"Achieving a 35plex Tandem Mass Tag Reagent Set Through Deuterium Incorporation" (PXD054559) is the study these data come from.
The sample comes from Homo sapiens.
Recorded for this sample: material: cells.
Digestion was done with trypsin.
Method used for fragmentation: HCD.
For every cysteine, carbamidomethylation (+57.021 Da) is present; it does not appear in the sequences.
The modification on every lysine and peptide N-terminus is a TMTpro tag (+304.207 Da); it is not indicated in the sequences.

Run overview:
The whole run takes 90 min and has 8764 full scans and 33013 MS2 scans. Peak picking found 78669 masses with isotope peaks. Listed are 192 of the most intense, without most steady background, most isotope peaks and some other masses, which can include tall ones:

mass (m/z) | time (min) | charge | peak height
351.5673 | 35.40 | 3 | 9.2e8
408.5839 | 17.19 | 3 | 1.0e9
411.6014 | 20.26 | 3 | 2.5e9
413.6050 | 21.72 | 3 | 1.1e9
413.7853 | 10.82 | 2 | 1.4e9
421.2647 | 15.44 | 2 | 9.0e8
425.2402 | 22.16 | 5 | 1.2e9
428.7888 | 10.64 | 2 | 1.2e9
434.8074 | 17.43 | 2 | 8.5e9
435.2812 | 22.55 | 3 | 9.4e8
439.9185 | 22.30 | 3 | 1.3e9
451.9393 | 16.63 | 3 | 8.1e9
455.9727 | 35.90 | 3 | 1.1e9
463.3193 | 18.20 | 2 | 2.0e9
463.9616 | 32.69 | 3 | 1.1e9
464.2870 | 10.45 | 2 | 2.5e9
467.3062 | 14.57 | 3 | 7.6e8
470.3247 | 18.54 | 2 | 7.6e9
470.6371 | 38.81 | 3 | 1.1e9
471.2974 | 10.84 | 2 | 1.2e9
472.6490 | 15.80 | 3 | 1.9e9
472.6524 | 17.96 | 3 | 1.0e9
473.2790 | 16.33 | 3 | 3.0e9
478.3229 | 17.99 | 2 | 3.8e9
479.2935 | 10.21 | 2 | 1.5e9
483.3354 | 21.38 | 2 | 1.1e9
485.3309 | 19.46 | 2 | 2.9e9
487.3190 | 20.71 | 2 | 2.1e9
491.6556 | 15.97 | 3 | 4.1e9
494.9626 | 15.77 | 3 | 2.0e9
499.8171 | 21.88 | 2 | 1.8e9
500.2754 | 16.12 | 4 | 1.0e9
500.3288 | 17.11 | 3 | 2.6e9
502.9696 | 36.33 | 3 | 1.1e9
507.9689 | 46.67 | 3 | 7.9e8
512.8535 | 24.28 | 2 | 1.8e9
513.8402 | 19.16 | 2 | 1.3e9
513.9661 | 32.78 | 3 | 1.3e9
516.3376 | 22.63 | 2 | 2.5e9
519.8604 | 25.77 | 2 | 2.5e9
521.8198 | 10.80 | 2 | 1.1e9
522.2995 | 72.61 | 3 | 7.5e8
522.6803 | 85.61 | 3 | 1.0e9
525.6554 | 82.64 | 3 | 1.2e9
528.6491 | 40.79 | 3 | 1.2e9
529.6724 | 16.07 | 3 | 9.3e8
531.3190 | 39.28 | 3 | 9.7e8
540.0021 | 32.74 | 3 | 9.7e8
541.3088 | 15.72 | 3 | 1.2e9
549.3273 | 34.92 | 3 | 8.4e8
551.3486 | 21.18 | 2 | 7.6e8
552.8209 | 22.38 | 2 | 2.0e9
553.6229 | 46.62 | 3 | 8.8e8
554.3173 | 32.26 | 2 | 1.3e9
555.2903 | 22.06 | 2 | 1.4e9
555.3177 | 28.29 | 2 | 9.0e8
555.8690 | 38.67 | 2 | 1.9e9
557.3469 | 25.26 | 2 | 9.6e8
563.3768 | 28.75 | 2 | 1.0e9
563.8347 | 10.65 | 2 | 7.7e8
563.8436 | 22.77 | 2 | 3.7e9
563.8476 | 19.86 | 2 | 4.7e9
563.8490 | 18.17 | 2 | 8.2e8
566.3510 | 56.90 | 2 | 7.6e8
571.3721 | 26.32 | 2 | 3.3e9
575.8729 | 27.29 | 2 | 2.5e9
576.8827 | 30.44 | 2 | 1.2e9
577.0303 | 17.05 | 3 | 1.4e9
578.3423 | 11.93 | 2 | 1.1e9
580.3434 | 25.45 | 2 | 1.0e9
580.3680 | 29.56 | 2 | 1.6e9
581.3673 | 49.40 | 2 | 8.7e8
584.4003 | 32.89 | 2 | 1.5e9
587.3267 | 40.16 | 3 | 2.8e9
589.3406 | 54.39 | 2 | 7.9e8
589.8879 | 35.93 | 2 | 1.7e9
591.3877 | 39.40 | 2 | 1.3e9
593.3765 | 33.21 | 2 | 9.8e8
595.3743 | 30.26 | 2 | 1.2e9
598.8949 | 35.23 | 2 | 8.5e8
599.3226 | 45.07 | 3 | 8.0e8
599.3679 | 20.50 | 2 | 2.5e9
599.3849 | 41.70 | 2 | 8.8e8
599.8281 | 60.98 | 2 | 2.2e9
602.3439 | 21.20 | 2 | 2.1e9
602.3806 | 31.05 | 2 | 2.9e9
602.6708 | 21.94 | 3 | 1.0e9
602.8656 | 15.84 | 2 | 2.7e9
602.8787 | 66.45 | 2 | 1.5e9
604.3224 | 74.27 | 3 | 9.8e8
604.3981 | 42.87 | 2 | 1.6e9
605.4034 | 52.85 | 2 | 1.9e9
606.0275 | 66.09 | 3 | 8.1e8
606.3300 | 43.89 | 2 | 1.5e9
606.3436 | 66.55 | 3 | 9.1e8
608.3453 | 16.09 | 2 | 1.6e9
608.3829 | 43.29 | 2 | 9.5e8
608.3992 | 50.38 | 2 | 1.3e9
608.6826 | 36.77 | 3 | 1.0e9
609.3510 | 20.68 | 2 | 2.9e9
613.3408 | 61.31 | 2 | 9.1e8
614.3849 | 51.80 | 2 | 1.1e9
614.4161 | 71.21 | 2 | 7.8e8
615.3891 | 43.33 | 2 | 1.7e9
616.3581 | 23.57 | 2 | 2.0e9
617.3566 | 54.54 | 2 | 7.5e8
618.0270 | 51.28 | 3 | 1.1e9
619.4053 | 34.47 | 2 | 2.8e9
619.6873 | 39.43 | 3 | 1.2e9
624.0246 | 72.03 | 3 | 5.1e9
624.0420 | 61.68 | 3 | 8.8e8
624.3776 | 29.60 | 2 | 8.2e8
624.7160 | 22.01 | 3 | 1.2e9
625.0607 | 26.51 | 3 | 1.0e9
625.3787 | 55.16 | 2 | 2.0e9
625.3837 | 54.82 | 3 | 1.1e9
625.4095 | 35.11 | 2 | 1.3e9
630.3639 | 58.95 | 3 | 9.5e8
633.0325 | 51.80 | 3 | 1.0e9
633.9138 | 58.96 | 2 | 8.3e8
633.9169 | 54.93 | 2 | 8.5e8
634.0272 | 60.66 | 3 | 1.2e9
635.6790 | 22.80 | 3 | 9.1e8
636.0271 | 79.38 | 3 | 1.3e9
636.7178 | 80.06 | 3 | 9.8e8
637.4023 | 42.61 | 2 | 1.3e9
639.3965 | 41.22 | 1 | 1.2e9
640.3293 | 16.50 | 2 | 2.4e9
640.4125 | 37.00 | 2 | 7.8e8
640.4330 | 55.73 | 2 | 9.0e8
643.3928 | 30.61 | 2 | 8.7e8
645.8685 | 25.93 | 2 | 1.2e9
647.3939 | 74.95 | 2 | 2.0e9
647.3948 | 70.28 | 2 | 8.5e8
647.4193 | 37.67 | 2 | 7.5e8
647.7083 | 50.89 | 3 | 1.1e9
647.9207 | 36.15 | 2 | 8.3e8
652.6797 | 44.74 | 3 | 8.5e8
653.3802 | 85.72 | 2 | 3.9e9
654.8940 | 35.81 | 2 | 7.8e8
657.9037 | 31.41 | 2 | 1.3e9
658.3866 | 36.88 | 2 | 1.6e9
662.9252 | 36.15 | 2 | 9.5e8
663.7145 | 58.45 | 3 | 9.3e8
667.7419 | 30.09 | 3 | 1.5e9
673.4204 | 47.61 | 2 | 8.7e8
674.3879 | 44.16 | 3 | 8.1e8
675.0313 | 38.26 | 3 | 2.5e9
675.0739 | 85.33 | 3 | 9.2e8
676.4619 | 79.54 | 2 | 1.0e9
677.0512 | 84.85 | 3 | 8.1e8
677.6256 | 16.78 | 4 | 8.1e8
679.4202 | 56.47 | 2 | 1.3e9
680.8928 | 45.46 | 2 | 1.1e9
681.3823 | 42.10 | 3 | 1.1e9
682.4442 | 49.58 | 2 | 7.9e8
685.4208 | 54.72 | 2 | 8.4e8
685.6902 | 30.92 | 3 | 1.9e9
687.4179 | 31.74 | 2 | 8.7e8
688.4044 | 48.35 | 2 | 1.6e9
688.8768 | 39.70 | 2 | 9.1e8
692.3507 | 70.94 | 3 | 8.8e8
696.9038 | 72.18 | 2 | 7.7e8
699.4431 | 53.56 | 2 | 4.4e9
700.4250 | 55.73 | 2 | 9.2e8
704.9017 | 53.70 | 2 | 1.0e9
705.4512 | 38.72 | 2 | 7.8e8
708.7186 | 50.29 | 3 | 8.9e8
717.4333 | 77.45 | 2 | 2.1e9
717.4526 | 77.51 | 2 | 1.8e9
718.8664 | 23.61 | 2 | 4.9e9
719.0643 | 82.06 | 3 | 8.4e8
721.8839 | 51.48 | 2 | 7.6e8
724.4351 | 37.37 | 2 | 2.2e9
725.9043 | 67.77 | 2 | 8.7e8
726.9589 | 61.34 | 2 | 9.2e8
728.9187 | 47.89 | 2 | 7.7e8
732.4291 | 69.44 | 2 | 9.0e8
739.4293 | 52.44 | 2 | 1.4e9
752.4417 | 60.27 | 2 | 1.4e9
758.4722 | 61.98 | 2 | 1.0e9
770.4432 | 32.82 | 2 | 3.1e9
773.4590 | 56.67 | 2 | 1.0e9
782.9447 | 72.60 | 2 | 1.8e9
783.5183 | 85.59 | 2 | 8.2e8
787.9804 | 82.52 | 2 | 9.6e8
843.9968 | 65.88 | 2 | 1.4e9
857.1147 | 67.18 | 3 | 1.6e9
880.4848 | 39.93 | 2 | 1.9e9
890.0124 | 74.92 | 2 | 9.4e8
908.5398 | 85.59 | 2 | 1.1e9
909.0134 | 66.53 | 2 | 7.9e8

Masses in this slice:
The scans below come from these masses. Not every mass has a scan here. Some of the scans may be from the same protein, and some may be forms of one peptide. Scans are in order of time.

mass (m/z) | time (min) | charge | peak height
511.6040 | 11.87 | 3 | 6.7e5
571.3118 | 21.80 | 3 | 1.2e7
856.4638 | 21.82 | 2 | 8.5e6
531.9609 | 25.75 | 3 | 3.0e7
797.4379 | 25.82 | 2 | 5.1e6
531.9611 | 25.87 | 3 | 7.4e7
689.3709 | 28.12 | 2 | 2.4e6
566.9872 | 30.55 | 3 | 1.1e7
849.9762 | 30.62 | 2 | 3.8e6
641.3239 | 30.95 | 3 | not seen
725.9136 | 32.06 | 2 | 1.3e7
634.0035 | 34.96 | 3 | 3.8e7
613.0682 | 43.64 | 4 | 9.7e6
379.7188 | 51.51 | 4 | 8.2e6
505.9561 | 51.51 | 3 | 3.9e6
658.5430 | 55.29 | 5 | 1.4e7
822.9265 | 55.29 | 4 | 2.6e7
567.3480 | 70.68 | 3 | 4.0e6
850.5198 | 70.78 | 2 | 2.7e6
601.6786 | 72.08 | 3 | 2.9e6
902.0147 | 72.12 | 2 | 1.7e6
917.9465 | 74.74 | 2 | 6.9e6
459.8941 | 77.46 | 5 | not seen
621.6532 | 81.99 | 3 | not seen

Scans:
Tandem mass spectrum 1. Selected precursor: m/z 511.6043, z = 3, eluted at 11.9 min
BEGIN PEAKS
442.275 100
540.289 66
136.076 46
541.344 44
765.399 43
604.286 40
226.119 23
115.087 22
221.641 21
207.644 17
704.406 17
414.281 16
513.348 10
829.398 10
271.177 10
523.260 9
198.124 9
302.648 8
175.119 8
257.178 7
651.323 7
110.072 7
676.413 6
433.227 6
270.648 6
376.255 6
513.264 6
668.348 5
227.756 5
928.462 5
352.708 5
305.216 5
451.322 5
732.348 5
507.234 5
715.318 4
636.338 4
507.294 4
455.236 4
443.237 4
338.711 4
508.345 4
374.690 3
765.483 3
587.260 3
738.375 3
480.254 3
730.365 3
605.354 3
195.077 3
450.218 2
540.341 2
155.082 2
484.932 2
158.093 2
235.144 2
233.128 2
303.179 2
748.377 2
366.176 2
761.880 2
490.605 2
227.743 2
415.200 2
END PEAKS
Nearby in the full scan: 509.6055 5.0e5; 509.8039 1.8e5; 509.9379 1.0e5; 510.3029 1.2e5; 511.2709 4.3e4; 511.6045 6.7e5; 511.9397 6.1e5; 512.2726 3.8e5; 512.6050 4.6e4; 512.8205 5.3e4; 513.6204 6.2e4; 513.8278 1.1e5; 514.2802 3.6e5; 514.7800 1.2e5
Top candidate: HVYPQPGM(+15.99)QR [0.99]
From: BAG family molecular chaperone regulator 3 (BAG3, O95817)
What each peak is: 175.12 = y1 +R; 303.18 = y2 +Q; 450.22 = y3 +M(+15.99); 507.23 = y4 +G; 604.29 = y5 +P; 302.65 = y5++; 732.35 = y6 +Q; 829.40 = y7 +P; 415.20 = y7++; 442.28 = b1 +H; 221.64 = b1++; 541.34 = b2 +V; 271.18 = b2++; 704.41 = b3 +Y; 352.71 = b3++; 158.09 = y1-NH3; 443.24 = y4-CH4SO; 540.29 = y5-CH4SO; 587.26 = y5-NH3; 270.65 = y5-CH4SO++; 668.35 = y6-CH4SO; 715.32 = y6-NH3; 765.40 = y7-CH4SO; 928.46 = y8-CH4SO; 414.28 = a1; 513.35 = a2; 676.41 = a3; 155.08 = internal PG; 198.12 = internal PQ-CO; 226.12 = internal PQ; 110.07 = H immonium; 136.08 = Y immonium; 305.22 = intact tag

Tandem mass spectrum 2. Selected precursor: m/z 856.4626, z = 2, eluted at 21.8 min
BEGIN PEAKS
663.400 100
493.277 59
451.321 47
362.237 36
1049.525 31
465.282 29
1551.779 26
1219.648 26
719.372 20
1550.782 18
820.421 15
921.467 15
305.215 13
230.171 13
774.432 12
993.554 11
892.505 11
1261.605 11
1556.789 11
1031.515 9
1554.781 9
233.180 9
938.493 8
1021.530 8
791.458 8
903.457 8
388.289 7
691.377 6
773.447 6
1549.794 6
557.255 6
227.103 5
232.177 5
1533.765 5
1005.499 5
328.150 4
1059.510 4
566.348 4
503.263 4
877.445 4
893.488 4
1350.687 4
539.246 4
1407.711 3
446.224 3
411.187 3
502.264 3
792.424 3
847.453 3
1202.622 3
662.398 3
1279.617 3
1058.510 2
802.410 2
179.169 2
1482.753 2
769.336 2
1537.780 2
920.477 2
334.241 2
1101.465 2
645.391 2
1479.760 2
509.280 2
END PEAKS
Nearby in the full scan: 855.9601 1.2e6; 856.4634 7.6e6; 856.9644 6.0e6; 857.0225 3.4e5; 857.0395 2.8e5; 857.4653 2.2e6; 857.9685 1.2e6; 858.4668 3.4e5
Top candidate: GMPETTQPDK [0.99]
From: BAG family molecular chaperone regulator 3 (BAG3, O95817)
What each peak is: 451.32 = y1 +K; 566.35 = y2 +D; 663.40 = y3 +P; 791.46 = y4 +Q; 892.51 = y5 +T; 993.55 = y6 +T; 1219.65 = y8 +PE; 1350.69 = y9 +M; 362.24 = b1 +G; 493.28 = b2 +M; 719.37 = b4 +PE; 820.42 = b5 +T; 921.47 = b6 +T; 1049.53 = b7 +Q; 1261.61 = b9 +PD; 645.39 = y3-H2O; 773.45 = y4-H2O; 774.43 = y4-NH3; 1202.62 = y8-NH3; 802.41 = b5-H2O; 903.46 = b6-H2O; 1031.52 = b7-H2O; 334.24 = a1; 465.28 = a2; 691.38 = a4; 792.42 = a5; 1021.53 = a7; 847.45 = precursor-H2O++; 227.10 = internal PE; 328.15 = internal PET; 557.26 = internal PETTQ; 305.22 = intact tag

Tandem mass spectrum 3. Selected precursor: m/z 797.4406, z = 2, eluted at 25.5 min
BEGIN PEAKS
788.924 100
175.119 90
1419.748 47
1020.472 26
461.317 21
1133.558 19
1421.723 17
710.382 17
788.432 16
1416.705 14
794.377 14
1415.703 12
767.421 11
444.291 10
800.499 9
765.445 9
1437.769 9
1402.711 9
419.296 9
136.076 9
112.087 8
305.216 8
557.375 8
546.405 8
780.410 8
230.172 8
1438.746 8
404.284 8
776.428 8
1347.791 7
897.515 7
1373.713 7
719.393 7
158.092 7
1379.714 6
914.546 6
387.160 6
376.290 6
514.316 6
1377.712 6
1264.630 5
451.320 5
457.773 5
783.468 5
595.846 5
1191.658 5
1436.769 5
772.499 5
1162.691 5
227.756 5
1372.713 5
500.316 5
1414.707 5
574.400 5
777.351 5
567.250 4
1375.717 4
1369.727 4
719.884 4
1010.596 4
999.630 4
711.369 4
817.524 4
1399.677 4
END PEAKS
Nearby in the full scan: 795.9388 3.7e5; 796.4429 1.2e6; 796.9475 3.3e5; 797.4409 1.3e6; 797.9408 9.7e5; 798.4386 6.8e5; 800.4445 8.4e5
Top candidate: RLPENLYNDR [0.99]
From: Cytochrome b-c1 complex subunit 7 (UQCRB, P14927)
What each peak is: 175.12 = y1 +R; 567.25 = y4 +YND; 794.38 = y6 +NL; 1020.47 = y8 +PE; 1133.56 = y9 +L; 461.32 = b1 +R; 574.40 = b2 +L; 800.50 = b4 +PE; 914.55 = b5 +N; 457.77 = b5++; 514.32 = b6++ +L; 595.85 = b7++ +Y; 1419.75 = b9 +ND; 710.38 = b9++; 158.09 = y1-NH3; 387.16 = y3-NH3; 777.35 = y6-NH3; 557.38 = b2-NH3; 783.47 = b4-NH3; 897.52 = b5-NH3; 1010.60 = b6-NH3; 1402.71 = b9-NH3; 546.41 = a2; 772.50 = a4; 788.43 = precursor-H2O++; 788.92 = precursor-NH3++; 112.09 = R-NH3 immonium; 136.08 = Y immonium; 305.22 = intact tag

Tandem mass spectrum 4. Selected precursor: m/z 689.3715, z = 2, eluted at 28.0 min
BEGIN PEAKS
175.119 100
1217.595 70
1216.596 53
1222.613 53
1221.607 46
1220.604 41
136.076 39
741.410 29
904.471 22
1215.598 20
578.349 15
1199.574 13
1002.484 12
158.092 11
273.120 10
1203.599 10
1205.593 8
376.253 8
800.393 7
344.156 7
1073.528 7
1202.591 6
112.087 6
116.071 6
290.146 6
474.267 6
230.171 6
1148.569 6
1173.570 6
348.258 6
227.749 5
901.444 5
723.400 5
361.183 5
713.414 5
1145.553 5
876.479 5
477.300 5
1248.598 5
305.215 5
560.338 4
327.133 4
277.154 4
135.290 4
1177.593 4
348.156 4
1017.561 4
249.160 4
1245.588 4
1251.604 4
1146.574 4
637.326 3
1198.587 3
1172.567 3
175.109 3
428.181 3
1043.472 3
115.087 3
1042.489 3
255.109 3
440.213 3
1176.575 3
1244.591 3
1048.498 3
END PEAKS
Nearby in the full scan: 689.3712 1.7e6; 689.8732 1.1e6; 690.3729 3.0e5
Top candidate: ATTYYLADR [0.99]
From: DIS3-like exonuclease 1 (DIS3L, Q8TF46)
What each peak is: 175.12 = y1 +R; 290.15 = y2 +D; 361.18 = y3 +A; 474.27 = y4 +L; 637.33 = y5 +Y; 800.39 = y6 +Y; 901.44 = y7 +T; 1002.48 = y8 +T; 376.25 = b1 +A; 477.30 = b2 +T; 578.35 = b3 +T; 741.41 = b4 +Y; 904.47 = b5 +Y; 1017.56 = b6 +L; 158.09 = y1-NH3; 273.12 = y2-NH3; 344.16 = y3-NH3; 560.34 = b3-H2O; 723.40 = b4-H2O; 348.26 = a1; 713.41 = a4; 876.48 = a5; 249.16 = internal YL-CO; 277.15 = internal YL; 327.13 = internal YY; 428.18 = internal TYY; 112.09 = R-NH3 immonium; 136.08 = Y immonium; 305.22 = intact tag

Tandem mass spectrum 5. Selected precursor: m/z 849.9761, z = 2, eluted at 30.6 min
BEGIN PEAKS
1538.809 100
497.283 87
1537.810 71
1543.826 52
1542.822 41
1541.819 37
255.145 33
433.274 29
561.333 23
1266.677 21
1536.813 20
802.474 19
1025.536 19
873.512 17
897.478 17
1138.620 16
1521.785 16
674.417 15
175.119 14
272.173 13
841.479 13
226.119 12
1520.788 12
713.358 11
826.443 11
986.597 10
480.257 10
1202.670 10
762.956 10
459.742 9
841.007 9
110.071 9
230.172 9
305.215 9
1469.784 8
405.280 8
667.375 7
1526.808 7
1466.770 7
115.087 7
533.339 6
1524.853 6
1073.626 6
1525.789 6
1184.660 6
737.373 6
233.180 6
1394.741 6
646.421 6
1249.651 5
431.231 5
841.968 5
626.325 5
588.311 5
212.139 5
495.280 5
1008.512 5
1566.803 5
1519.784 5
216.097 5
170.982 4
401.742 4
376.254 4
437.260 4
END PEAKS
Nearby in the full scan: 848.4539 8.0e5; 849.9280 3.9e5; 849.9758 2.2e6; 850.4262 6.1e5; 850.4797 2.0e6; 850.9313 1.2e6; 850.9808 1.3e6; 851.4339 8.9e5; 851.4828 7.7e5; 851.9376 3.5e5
Top candidate: QQLQALSEPQPR [0.99]
From: Golgi membrane protein 1 (GOLM1, Q8NBJ4)
What each peak is: 175.12 = y1 +R; 272.17 = y2 +P; 497.28 = y4 +PQ; 626.33 = y5 +E; 713.36 = y6 +S; 826.44 = y7 +L; 897.48 = y8 +A; 1025.54 = y9 +Q; 1138.62 = y10 +L; 1266.68 = y11 +Q; 433.27 = b1 +Q; 561.33 = b2 +Q; 674.42 = b3 +L; 802.47 = b4 +Q; 873.51 = b5 +A; 986.60 = b6 +L; 1073.63 = b7 +S; 1202.67 = b8 +E; 255.15 = y2-NH3; 480.26 = y4-NH3; 1008.51 = y9-NH3; 1249.65 = y11-NH3; 1184.66 = b8-H2O; 405.28 = a1; 533.34 = a2; 646.42 = a3; 226.12 = internal PQ; 305.22 = intact tag

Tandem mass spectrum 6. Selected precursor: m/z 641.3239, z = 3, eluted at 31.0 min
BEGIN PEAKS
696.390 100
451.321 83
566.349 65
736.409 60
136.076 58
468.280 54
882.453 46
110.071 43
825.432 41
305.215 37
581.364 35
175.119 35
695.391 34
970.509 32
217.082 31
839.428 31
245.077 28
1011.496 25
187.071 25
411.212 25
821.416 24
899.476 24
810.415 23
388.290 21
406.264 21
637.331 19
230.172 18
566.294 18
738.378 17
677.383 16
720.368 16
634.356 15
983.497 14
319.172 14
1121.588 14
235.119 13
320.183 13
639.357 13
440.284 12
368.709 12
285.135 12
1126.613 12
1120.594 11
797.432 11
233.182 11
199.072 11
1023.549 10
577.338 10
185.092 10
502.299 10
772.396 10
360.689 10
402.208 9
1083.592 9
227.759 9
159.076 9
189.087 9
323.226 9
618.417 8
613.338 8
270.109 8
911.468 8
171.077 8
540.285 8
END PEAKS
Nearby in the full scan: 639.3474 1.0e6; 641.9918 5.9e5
Top candidate: YLDEGETDEDK [0.99]
From: N(6)-adenosine-methyltransferase non-catalytic subunit METTL14 (METTL14, Q9HCE5)
What each peak is: 451.32 = y1 +K; 566.35 = y2 +D; 695.39 = y3 +E; 810.42 = y4 +D; 911.47 = y5 +T; 468.28 = b1 +Y; 581.36 = b2 +L; 696.39 = b3 +D; 825.43 = b4 +E; 882.45 = b5 +G; 1011.50 = b6 +E; 677.38 = y3-H2O; 440.28 = a1; 983.50 = a6; 159.08 = internal EG-CO; 187.07 = internal EG; 189.09 = internal TD-CO; 199.07 = internal TD-H2O; 217.08 = internal TD; 245.08 = internal DE; 136.08 = Y immonium; 305.22 = intact tag

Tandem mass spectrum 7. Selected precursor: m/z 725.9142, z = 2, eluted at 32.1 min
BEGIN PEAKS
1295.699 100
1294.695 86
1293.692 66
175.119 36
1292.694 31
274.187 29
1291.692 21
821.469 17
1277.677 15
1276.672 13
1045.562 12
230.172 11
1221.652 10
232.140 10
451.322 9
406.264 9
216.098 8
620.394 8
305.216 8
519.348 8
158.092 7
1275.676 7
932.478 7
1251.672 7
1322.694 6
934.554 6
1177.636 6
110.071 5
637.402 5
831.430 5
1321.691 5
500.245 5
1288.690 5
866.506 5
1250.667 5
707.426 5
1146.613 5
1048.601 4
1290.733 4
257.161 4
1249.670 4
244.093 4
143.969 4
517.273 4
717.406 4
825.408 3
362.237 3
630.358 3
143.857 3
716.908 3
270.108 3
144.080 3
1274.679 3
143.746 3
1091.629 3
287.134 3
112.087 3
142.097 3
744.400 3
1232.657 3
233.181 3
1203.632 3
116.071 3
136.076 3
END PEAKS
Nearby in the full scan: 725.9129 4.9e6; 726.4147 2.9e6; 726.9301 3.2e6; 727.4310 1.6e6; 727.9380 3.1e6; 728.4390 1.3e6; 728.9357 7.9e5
Top candidate: TLTSNLNEVR [0.99]
From: Collectin-12 (COLEC12, Q5KU26)
What each peak is: 175.12 = y1 +R; 274.19 = y2 +V; 517.27 = y4 +NE; 630.36 = y5 +L; 744.40 = y6 +N; 831.43 = y7 +S; 932.48 = y8 +T; 1045.56 = y9 +L; 406.26 = b1 +T; 519.35 = b2 +L; 620.39 = b3 +T; 707.43 = b4 +S; 821.47 = b5 +N; 934.55 = b6 +L; 1048.60 = b7 +N; 1177.64 = b8 +E; 158.09 = y1-NH3; 257.16 = y2-NH3; 500.25 = y4-NH3; 716.91 = precursor-H2O++; 717.41 = precursor-NH3++; 112.09 = R-NH3 immonium; 305.22 = intact tag

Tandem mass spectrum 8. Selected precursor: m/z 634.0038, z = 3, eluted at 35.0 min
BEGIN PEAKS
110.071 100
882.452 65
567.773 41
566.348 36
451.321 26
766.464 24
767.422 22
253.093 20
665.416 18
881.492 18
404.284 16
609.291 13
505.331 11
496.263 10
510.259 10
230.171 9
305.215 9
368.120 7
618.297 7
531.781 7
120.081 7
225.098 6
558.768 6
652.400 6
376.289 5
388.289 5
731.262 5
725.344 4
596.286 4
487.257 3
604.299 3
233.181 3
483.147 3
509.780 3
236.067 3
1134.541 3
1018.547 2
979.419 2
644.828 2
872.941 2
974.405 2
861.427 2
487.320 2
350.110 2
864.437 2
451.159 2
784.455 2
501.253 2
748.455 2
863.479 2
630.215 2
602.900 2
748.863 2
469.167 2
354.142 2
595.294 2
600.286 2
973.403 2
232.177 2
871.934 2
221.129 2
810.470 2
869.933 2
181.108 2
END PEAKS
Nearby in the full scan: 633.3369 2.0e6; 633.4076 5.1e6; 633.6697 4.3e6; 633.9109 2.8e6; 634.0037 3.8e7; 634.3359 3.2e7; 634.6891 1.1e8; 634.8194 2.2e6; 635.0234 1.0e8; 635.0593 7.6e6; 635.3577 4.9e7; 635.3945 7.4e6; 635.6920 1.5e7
Top candidate: VTFDDHDTVDK [0.99]
From: Heterogeneous nuclear ribonucleoprotein A3 (HNRNPA3, P51991)
What each peak is: 451.32 = y1 +K; 566.35 = y2 +D; 665.42 = y3 +V; 766.46 = y4 +T; 881.49 = y5 +D; 1018.55 = y6 +H; 509.78 = y6++; 748.86 = y10++; 404.28 = b1 +V; 505.33 = b2 +T; 652.40 = b3 +F; 767.42 = b4 +D; 882.45 = b5 +D; 510.26 = b6++ +H; 1134.54 = b7 +D; 567.77 = b7++; 618.30 = b8++ +T; 725.34 = b10++ +VD; 748.46 = y4-H2O; 863.48 = y5-H2O; 487.32 = b2-H2O; 864.44 = b5-H2O; 501.25 = b6-H2O++; 558.77 = b7-H2O++; 609.29 = b8-H2O++; 376.29 = a1; 225.10 = internal DH-CO; 253.09 = internal DH; 354.14 = internal HDT; 368.12 = internal DDH; 469.17 = internal DHDT; 483.15 = internal DDHD; 110.07 = H immonium; 120.08 = F immonium; 305.22 = intact tag

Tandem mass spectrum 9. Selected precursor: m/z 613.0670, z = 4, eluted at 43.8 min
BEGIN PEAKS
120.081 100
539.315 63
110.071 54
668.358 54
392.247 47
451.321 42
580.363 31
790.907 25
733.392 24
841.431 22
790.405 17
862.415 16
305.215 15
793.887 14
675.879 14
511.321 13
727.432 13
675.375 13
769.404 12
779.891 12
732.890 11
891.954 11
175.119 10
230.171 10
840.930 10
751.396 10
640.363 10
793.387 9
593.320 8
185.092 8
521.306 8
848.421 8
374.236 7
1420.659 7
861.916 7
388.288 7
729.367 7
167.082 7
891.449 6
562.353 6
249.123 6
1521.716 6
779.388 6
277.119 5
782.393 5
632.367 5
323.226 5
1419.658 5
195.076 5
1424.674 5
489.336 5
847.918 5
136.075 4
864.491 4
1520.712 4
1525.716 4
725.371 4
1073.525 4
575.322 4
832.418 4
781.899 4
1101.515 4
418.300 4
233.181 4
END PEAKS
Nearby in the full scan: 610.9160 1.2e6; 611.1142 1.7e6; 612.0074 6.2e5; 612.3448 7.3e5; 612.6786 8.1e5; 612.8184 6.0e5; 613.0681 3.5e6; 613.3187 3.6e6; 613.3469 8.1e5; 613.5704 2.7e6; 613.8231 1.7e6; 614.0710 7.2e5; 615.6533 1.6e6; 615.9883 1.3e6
Top candidate: SFETTDDSLREHFEK [0.99]
From: Heterogeneous nuclear ribonucleoprotein A3 (HNRNPA3, P51991)
What each peak is: 451.32 = y1 +K; 580.36 = y2 +E; 727.43 = y3 +F; 864.49 = y4 +H; 575.32 = y6++ +RE; 675.38 = y8++ +SL; 732.89 = y9++ +D; 790.41 = y10++ +D; 840.93 = y11++ +T; 891.45 = y12++ +T; 392.25 = b1 +S; 539.32 = b2 +F; 668.36 = b3 +E; 769.40 = b4 +T; 793.39 = b11++; 861.92 = b12++ +H; 562.35 = y2-H2O; 781.90 = y10-NH3++; 832.42 = y11-NH3++; 521.31 = b2-H2O; 751.40 = b4-H2O; 511.32 = a2; 640.36 = a3; 249.12 = internal FE-CO; 277.12 = internal FE; 110.07 = H immonium; 120.08 = F immonium; 305.22 = intact tag; 675.88 = y8++ isotope; 782.39 = y10-NH3++ isotope; 790.91 = y10++ isotope; 793.89 = b11++ isotope; 891.95 = y12++ isotope

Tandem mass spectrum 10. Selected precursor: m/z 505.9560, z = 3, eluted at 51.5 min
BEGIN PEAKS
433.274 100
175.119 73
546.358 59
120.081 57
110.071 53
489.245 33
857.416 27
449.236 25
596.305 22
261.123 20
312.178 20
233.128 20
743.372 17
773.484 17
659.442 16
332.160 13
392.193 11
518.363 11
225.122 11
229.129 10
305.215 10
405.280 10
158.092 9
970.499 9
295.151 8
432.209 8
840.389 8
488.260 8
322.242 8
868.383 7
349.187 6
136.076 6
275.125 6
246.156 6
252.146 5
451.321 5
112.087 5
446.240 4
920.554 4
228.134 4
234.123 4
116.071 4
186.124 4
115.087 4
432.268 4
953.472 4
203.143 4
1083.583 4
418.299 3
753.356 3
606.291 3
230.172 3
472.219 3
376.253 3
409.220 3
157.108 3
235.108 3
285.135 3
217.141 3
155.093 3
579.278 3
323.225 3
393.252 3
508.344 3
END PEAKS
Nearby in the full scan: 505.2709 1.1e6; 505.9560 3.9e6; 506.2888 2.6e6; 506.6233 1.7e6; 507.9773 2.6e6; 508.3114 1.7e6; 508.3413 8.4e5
Top candidate: QILNFFHHR [0.99]
From: RAB7A-interacting MON1-CCZ1 complex subunit 1 (RIMOC1, A6NDU8)
What each peak is: 175.12 = y1 +R; 312.18 = y2 +H; 449.24 = y3 +H; 225.12 = y3++; 596.31 = y4 +F; 743.37 = y5 +F; 857.42 = y6 +N; 970.50 = y7 +L; 1083.58 = y8 +I; 433.27 = b1 +Q; 546.36 = b2 +I; 659.44 = b3 +L; 773.48 = b4 +N; 920.55 = b5 +F; 157.11 = y1-H2O; 158.09 = y1-NH3; 295.15 = y2-NH3; 432.21 = y3-NH3; 579.28 = y4-NH3; 840.39 = y6-NH3; 953.47 = y7-NH3; 405.28 = a1; 518.36 = a2; 228.13 = internal LN; 275.13 = internal HH; 285.14 = internal FH; 110.07 = H immonium; 112.09 = R-NH3 immonium; 120.08 = F immonium; 305.22 = intact tag

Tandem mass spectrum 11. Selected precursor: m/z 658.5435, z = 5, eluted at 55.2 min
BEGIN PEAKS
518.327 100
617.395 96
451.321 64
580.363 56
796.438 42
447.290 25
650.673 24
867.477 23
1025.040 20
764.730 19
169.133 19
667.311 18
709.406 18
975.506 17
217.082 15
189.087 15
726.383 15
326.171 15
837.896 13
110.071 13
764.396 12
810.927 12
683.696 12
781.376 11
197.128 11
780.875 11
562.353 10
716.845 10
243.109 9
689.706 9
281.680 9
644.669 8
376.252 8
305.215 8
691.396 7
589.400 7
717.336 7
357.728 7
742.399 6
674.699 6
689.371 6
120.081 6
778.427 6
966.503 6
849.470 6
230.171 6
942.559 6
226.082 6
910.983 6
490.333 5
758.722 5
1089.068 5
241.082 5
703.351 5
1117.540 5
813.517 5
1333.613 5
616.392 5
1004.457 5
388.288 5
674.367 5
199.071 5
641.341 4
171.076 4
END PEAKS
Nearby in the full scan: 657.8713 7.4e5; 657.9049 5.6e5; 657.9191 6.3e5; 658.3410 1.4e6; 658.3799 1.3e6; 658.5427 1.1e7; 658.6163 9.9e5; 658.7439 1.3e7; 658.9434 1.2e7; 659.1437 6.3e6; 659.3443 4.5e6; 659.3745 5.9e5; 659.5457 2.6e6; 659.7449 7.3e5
Top candidate: AAAVPVEFQEHHLSEVQNMASEEK [0.99]
From: Isocitrate dehydrogenase [NAD] subunit beta, mitochondrial (IDH3B, O43837)
What each peak is: 451.32 = y1 +K; 580.36 = y2 +E; 709.41 = y3 +E; 796.44 = y4 +S; 867.48 = y5 +A; 376.25 = b1 +A; 447.29 = b2 +A; 518.33 = b3 +A; 617.40 = b4 +V; 813.52 = b6 +PV; 942.56 = b7 +E; 742.40 = b11++; 810.93 = b12++ +H; 910.98 = b14++ +LS; 975.51 = b15++ +E; 650.67 = b15+++; 1025.04 = b16++ +V; 683.70 = b16+++; 1089.07 = b17++ +Q; 726.38 = b17+++; 764.40 = b18+++ +N; 562.35 = y2-H2O; 281.68 = y2-H2O++; 691.40 = y3-H2O; 778.43 = y4-H2O; 849.47 = y5-H2O; 966.50 = b15-H2O++; 490.33 = a3; 589.40 = a4; 169.13 = internal VP-CO; 189.09 = internal SE-CO; 197.13 = internal VP; 199.07 = internal SE-H2O; 217.08 = internal SE; 243.11 = internal QN; 326.17 = internal PVE; 110.07 = H immonium; 120.08 = F immonium; 305.22 = intact tag; 764.73 = b18+++ isotope

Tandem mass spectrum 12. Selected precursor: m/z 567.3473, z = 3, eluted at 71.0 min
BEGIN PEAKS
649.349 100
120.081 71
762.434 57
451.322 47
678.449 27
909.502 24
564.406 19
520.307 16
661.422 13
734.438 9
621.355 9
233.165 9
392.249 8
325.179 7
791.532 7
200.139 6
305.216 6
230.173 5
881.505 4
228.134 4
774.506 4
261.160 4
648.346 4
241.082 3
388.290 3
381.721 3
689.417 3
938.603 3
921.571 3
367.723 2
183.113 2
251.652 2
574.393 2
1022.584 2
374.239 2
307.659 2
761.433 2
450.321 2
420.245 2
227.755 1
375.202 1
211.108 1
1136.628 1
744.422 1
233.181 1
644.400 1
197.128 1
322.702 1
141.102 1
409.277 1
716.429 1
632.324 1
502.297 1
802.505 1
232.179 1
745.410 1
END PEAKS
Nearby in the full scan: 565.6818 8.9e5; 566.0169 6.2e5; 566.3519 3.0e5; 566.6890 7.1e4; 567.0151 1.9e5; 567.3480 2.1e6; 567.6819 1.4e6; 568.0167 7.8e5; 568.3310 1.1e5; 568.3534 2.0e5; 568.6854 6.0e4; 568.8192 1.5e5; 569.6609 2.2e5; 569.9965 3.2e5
Top candidate: SQEIFLNLK [0.99]
From: Kinetochore protein Nuf2 (NUF2, Q9BZD4)
What each peak is: 451.32 = y1 +K; 564.41 = y2 +L; 678.45 = y3 +N; 791.53 = y4 +L; 938.60 = y5 +F; 392.25 = b1 +S; 520.31 = b2 +Q; 649.35 = b3 +E; 762.43 = b4 +I; 909.50 = b5 +F; 1022.58 = b6 +L; 1136.63 = b7 +N; 661.42 = y3-NH3; 774.51 = y4-NH3; 921.57 = y5-NH3; 502.30 = b2-H2O; 632.32 = b3-NH3; 744.42 = b4-H2O; 745.41 = b4-NH3; 621.36 = a3; 734.44 = a4; 881.51 = a5; 200.14 = internal LN-CO; 228.13 = internal LN; 233.17 = internal IF-CO; 261.16 = internal IF; 375.20 = internal FLN; 120.08 = F immonium; 305.22 = intact tag

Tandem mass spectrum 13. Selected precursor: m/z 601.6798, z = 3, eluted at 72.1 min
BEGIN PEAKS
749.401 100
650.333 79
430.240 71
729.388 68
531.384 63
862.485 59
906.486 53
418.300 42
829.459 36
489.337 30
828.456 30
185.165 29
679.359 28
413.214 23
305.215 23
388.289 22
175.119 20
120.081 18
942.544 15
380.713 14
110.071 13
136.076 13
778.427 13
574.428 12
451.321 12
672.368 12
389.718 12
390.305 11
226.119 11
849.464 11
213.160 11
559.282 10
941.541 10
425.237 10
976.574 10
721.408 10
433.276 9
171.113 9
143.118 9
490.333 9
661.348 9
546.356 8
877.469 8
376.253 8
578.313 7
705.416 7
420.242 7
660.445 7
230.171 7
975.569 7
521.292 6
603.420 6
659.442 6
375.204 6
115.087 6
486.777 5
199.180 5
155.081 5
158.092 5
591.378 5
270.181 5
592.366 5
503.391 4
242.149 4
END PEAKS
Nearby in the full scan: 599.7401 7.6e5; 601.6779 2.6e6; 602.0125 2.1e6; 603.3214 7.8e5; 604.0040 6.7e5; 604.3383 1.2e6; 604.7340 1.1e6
Top candidate: DTEVLLVGLEPGTR [0.99]
From: Receptor-type tyrosine-protein phosphatase eta (PTPRJ, Q12913)
What each peak is: 175.12 = y1 +R; 430.24 = y4 +PGT; 559.28 = y5 +E; 672.37 = y6 +L; 729.39 = y7 +G; 828.46 = y8 +V; 941.54 = y9 +L; 420.24 = b1 +D; 521.29 = b2 +T; 650.33 = b3 +E; 749.40 = b4 +V; 862.49 = b5 +L; 975.57 = b6 +L; 158.09 = y1-NH3; 413.21 = y4-NH3; 721.41 = a4; 143.12 = internal GL-CO; 155.08 = internal PG; 171.11 = internal GL; 185.17 = internal VL-CO; 213.16 = internal VL; 270.18 = internal LVG; 305.22 = intact tag

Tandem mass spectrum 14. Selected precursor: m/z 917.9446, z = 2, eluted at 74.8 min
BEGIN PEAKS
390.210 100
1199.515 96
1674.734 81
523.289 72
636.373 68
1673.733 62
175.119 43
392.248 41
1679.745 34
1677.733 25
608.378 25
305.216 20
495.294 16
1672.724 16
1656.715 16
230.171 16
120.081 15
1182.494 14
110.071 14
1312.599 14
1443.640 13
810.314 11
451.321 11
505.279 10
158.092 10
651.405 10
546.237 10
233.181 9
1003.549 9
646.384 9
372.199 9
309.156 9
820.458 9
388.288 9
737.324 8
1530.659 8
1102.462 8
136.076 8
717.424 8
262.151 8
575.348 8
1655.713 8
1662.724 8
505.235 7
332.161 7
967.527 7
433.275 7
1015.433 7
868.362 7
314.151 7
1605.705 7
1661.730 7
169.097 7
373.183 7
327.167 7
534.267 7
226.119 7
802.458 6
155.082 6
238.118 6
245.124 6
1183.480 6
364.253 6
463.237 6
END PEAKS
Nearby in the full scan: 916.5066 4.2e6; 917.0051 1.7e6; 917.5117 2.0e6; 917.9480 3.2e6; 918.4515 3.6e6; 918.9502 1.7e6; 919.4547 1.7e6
Top candidate: SMIPSFMTMDQSR [0.99]
From: Gamma-tubulin complex component 3 (TUBGCP3, Q96CW5)
What each peak is: 175.12 = y1 +R; 262.15 = y2 +S; 390.21 = y3 +Q; 505.24 = y4 +D; 737.32 = y6 +TM; 868.36 = y7 +M; 1015.43 = y8 +F; 1102.46 = y9 +S; 1199.52 = y10 +P; 1312.60 = y11 +I; 1443.64 = y12 +M; 392.25 = b1 +S; 523.29 = b2 +M; 636.37 = b3 +I; 820.46 = b5 +PS; 967.53 = b6 +F; 158.09 = y1-NH3; 245.12 = y2-NH3; 372.20 = y3-H2O; 373.18 = y3-NH3; 1182.49 = y10-NH3; 505.28 = b2-H2O; 802.46 = b5-H2O; 364.25 = a1; 495.29 = a2; 608.38 = a3; 314.15 = internal PSF-H2O; 332.16 = internal PSF; 120.08 = F immonium; 305.22 = intact tag

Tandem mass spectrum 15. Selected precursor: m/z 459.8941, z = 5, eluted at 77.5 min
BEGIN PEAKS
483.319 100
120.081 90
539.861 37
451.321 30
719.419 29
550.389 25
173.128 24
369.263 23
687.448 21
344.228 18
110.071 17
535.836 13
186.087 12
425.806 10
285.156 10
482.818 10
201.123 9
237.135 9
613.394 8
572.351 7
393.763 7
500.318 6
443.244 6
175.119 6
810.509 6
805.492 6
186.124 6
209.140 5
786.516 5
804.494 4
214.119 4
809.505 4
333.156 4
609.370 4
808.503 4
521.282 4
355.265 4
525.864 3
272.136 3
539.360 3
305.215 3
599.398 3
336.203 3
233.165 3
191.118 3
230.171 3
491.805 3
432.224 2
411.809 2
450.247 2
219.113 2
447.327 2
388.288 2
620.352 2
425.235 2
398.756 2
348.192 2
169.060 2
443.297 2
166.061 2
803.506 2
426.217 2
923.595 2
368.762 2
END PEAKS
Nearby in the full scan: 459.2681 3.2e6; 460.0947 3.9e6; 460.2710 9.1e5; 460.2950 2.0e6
Top candidate: KLDLFANVVHVK [0.99]
From: Isocitrate dehydrogenase [NAD] subunit beta, mitochondrial (IDH3B, O43837)
What each peak is: 451.32 = y1 +K; 550.39 = y2 +V; 687.45 = y3 +H; 344.23 = y3++; 786.52 = y4 +V; 393.76 = y4++; 443.30 = y5++ +V; 500.32 = y6++ +N; 535.84 = y7++ +A; 609.37 = y8++ +F; 369.26 = b1++ +K; 425.81 = b2++ +L; 483.32 = b3++ +D; 539.86 = b4++ +L; 613.39 = b5++ +F; 491.81 = y6-NH3++; 186.09 = internal AN; 186.12 = internal NV-CO; 191.12 = internal FA-CO; 209.14 = internal VH-CO; 214.12 = internal NV; 219.11 = internal FA; 237.14 = internal VH; 285.16 = internal ANV; 333.16 = internal FAN; 336.20 = internal VVH; 432.22 = internal FANV; 450.25 = internal NVVH; 110.07 = H immonium; 120.08 = F immonium; 305.22 = intact tag

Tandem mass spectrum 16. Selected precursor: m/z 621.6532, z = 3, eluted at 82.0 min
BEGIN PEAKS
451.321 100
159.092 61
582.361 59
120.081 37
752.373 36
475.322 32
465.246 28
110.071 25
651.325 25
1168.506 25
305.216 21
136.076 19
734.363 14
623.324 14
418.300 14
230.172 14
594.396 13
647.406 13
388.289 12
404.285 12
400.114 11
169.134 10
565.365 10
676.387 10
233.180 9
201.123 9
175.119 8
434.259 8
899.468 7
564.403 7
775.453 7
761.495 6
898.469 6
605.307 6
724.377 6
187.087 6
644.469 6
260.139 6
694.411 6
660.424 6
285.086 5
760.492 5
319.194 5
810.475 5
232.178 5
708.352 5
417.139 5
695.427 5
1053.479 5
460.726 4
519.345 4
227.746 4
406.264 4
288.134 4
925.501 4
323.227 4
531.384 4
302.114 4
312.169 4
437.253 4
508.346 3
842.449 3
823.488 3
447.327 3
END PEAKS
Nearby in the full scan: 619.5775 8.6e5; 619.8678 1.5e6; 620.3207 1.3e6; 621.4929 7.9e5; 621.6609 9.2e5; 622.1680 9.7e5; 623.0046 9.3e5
Top candidate: CWTWDDIMK [0.99]
From: N(6)-adenosine-methyltransferase non-catalytic subunit METTL14 (METTL14, Q9HCE5)
What each peak is: 451.32 = y1 +K; 582.36 = y2 +M; 810.48 = y4 +DI; 925.50 = y5 +D; 465.25 = b1 +C; 651.33 = b2 +W; 752.37 = b3 +T; 1053.48 = b5 +WD; 1168.51 = b6 +D; 734.36 = b3-H2O; 437.25 = a1; 623.32 = a2; 724.38 = a3; 260.14 = internal WT-CO; 288.13 = internal WT; 302.11 = internal WD; 417.14 = internal WDD; 159.09 = W immonium; 305.22 = intact tag

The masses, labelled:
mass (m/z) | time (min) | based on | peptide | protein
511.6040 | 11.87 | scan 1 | HVYPQPGM(+15.99)QR | BAG3
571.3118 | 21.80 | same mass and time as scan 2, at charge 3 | GMPETTQPDK | BAG3
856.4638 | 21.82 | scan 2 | GMPETTQPDK | BAG3
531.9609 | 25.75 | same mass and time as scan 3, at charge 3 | RLPENLYNDR | UQCRB
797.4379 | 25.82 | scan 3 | RLPENLYNDR | UQCRB
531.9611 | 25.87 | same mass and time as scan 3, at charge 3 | RLPENLYNDR | UQCRB
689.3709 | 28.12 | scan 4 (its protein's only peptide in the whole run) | ATTYYLADR | DIS3L (rests on one peptide)
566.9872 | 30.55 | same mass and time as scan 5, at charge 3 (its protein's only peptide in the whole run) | QQLQALSEPQPR | GOLM1 (rests on one peptide)
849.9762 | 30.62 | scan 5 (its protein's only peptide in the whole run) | QQLQALSEPQPR | GOLM1 (rests on one peptide)
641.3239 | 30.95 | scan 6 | YLDEGETDEDK | METTL14
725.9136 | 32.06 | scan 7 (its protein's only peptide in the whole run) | TLTSNLNEVR | COLEC12 (rests on one peptide)
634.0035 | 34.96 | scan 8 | VTFDDHDTVDK | HNRNPA3
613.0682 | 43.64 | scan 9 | SFETTDDSLREHFEK | HNRNPA3
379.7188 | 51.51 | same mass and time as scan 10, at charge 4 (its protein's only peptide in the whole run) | QILNFFHHR | RIMOC1 (rests on one peptide)
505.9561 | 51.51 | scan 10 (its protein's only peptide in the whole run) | QILNFFHHR | RIMOC1 (rests on one peptide)
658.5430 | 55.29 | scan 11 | AAAVPVEFQEHHLSEVQNMASEEK | IDH3B
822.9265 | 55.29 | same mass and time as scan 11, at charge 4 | AAAVPVEFQEHHLSEVQNMASEEK | IDH3B
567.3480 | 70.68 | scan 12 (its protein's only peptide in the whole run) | SQEIFLNLK | NUF2 (rests on one peptide)
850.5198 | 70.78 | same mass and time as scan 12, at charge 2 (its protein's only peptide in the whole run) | SQEIFLNLK | NUF2 (rests on one peptide)
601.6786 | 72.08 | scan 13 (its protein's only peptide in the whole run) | DTEVLLVGLEPGTR | PTPRJ (rests on one peptide)
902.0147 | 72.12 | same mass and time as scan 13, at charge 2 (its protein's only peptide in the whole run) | DTEVLLVGLEPGTR | PTPRJ (rests on one peptide)
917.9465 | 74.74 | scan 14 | SMIPSFMTMDQSR | TUBGCP3
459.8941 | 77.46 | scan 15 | KLDLFANVVHVK | IDH3B
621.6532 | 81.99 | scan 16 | CWTWDDIMK | METTL14

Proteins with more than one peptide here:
- Scans 1 and 2: 2 peptides of BAG family molecular chaperone regulator 3 (BAG3, O95817). These scans cover residues 112-121 and 140-149 of its 575 residues.
- Scans 6 and 16: 2 peptides of N(6)-adenosine-methyltransferase non-catalytic subunit METTL14 (METTL14, Q9HCE5). These scans cover residues 66-76 and 210-218 of its 456 residues.
- Scans 8 and 9: 2 peptides of Heterogeneous nuclear ribonucleoprotein A3 (HNRNPA3, P51991). These scans cover residues 43-57 and 172-182 of its 378 residues.
- Scans 11 and 15: 2 peptides of Isocitrate dehydrogenase [NAD] subunit beta, mitochondrial (IDH3B, O43837). These scans cover residues 73-96 and 135-146 of its 385 residues.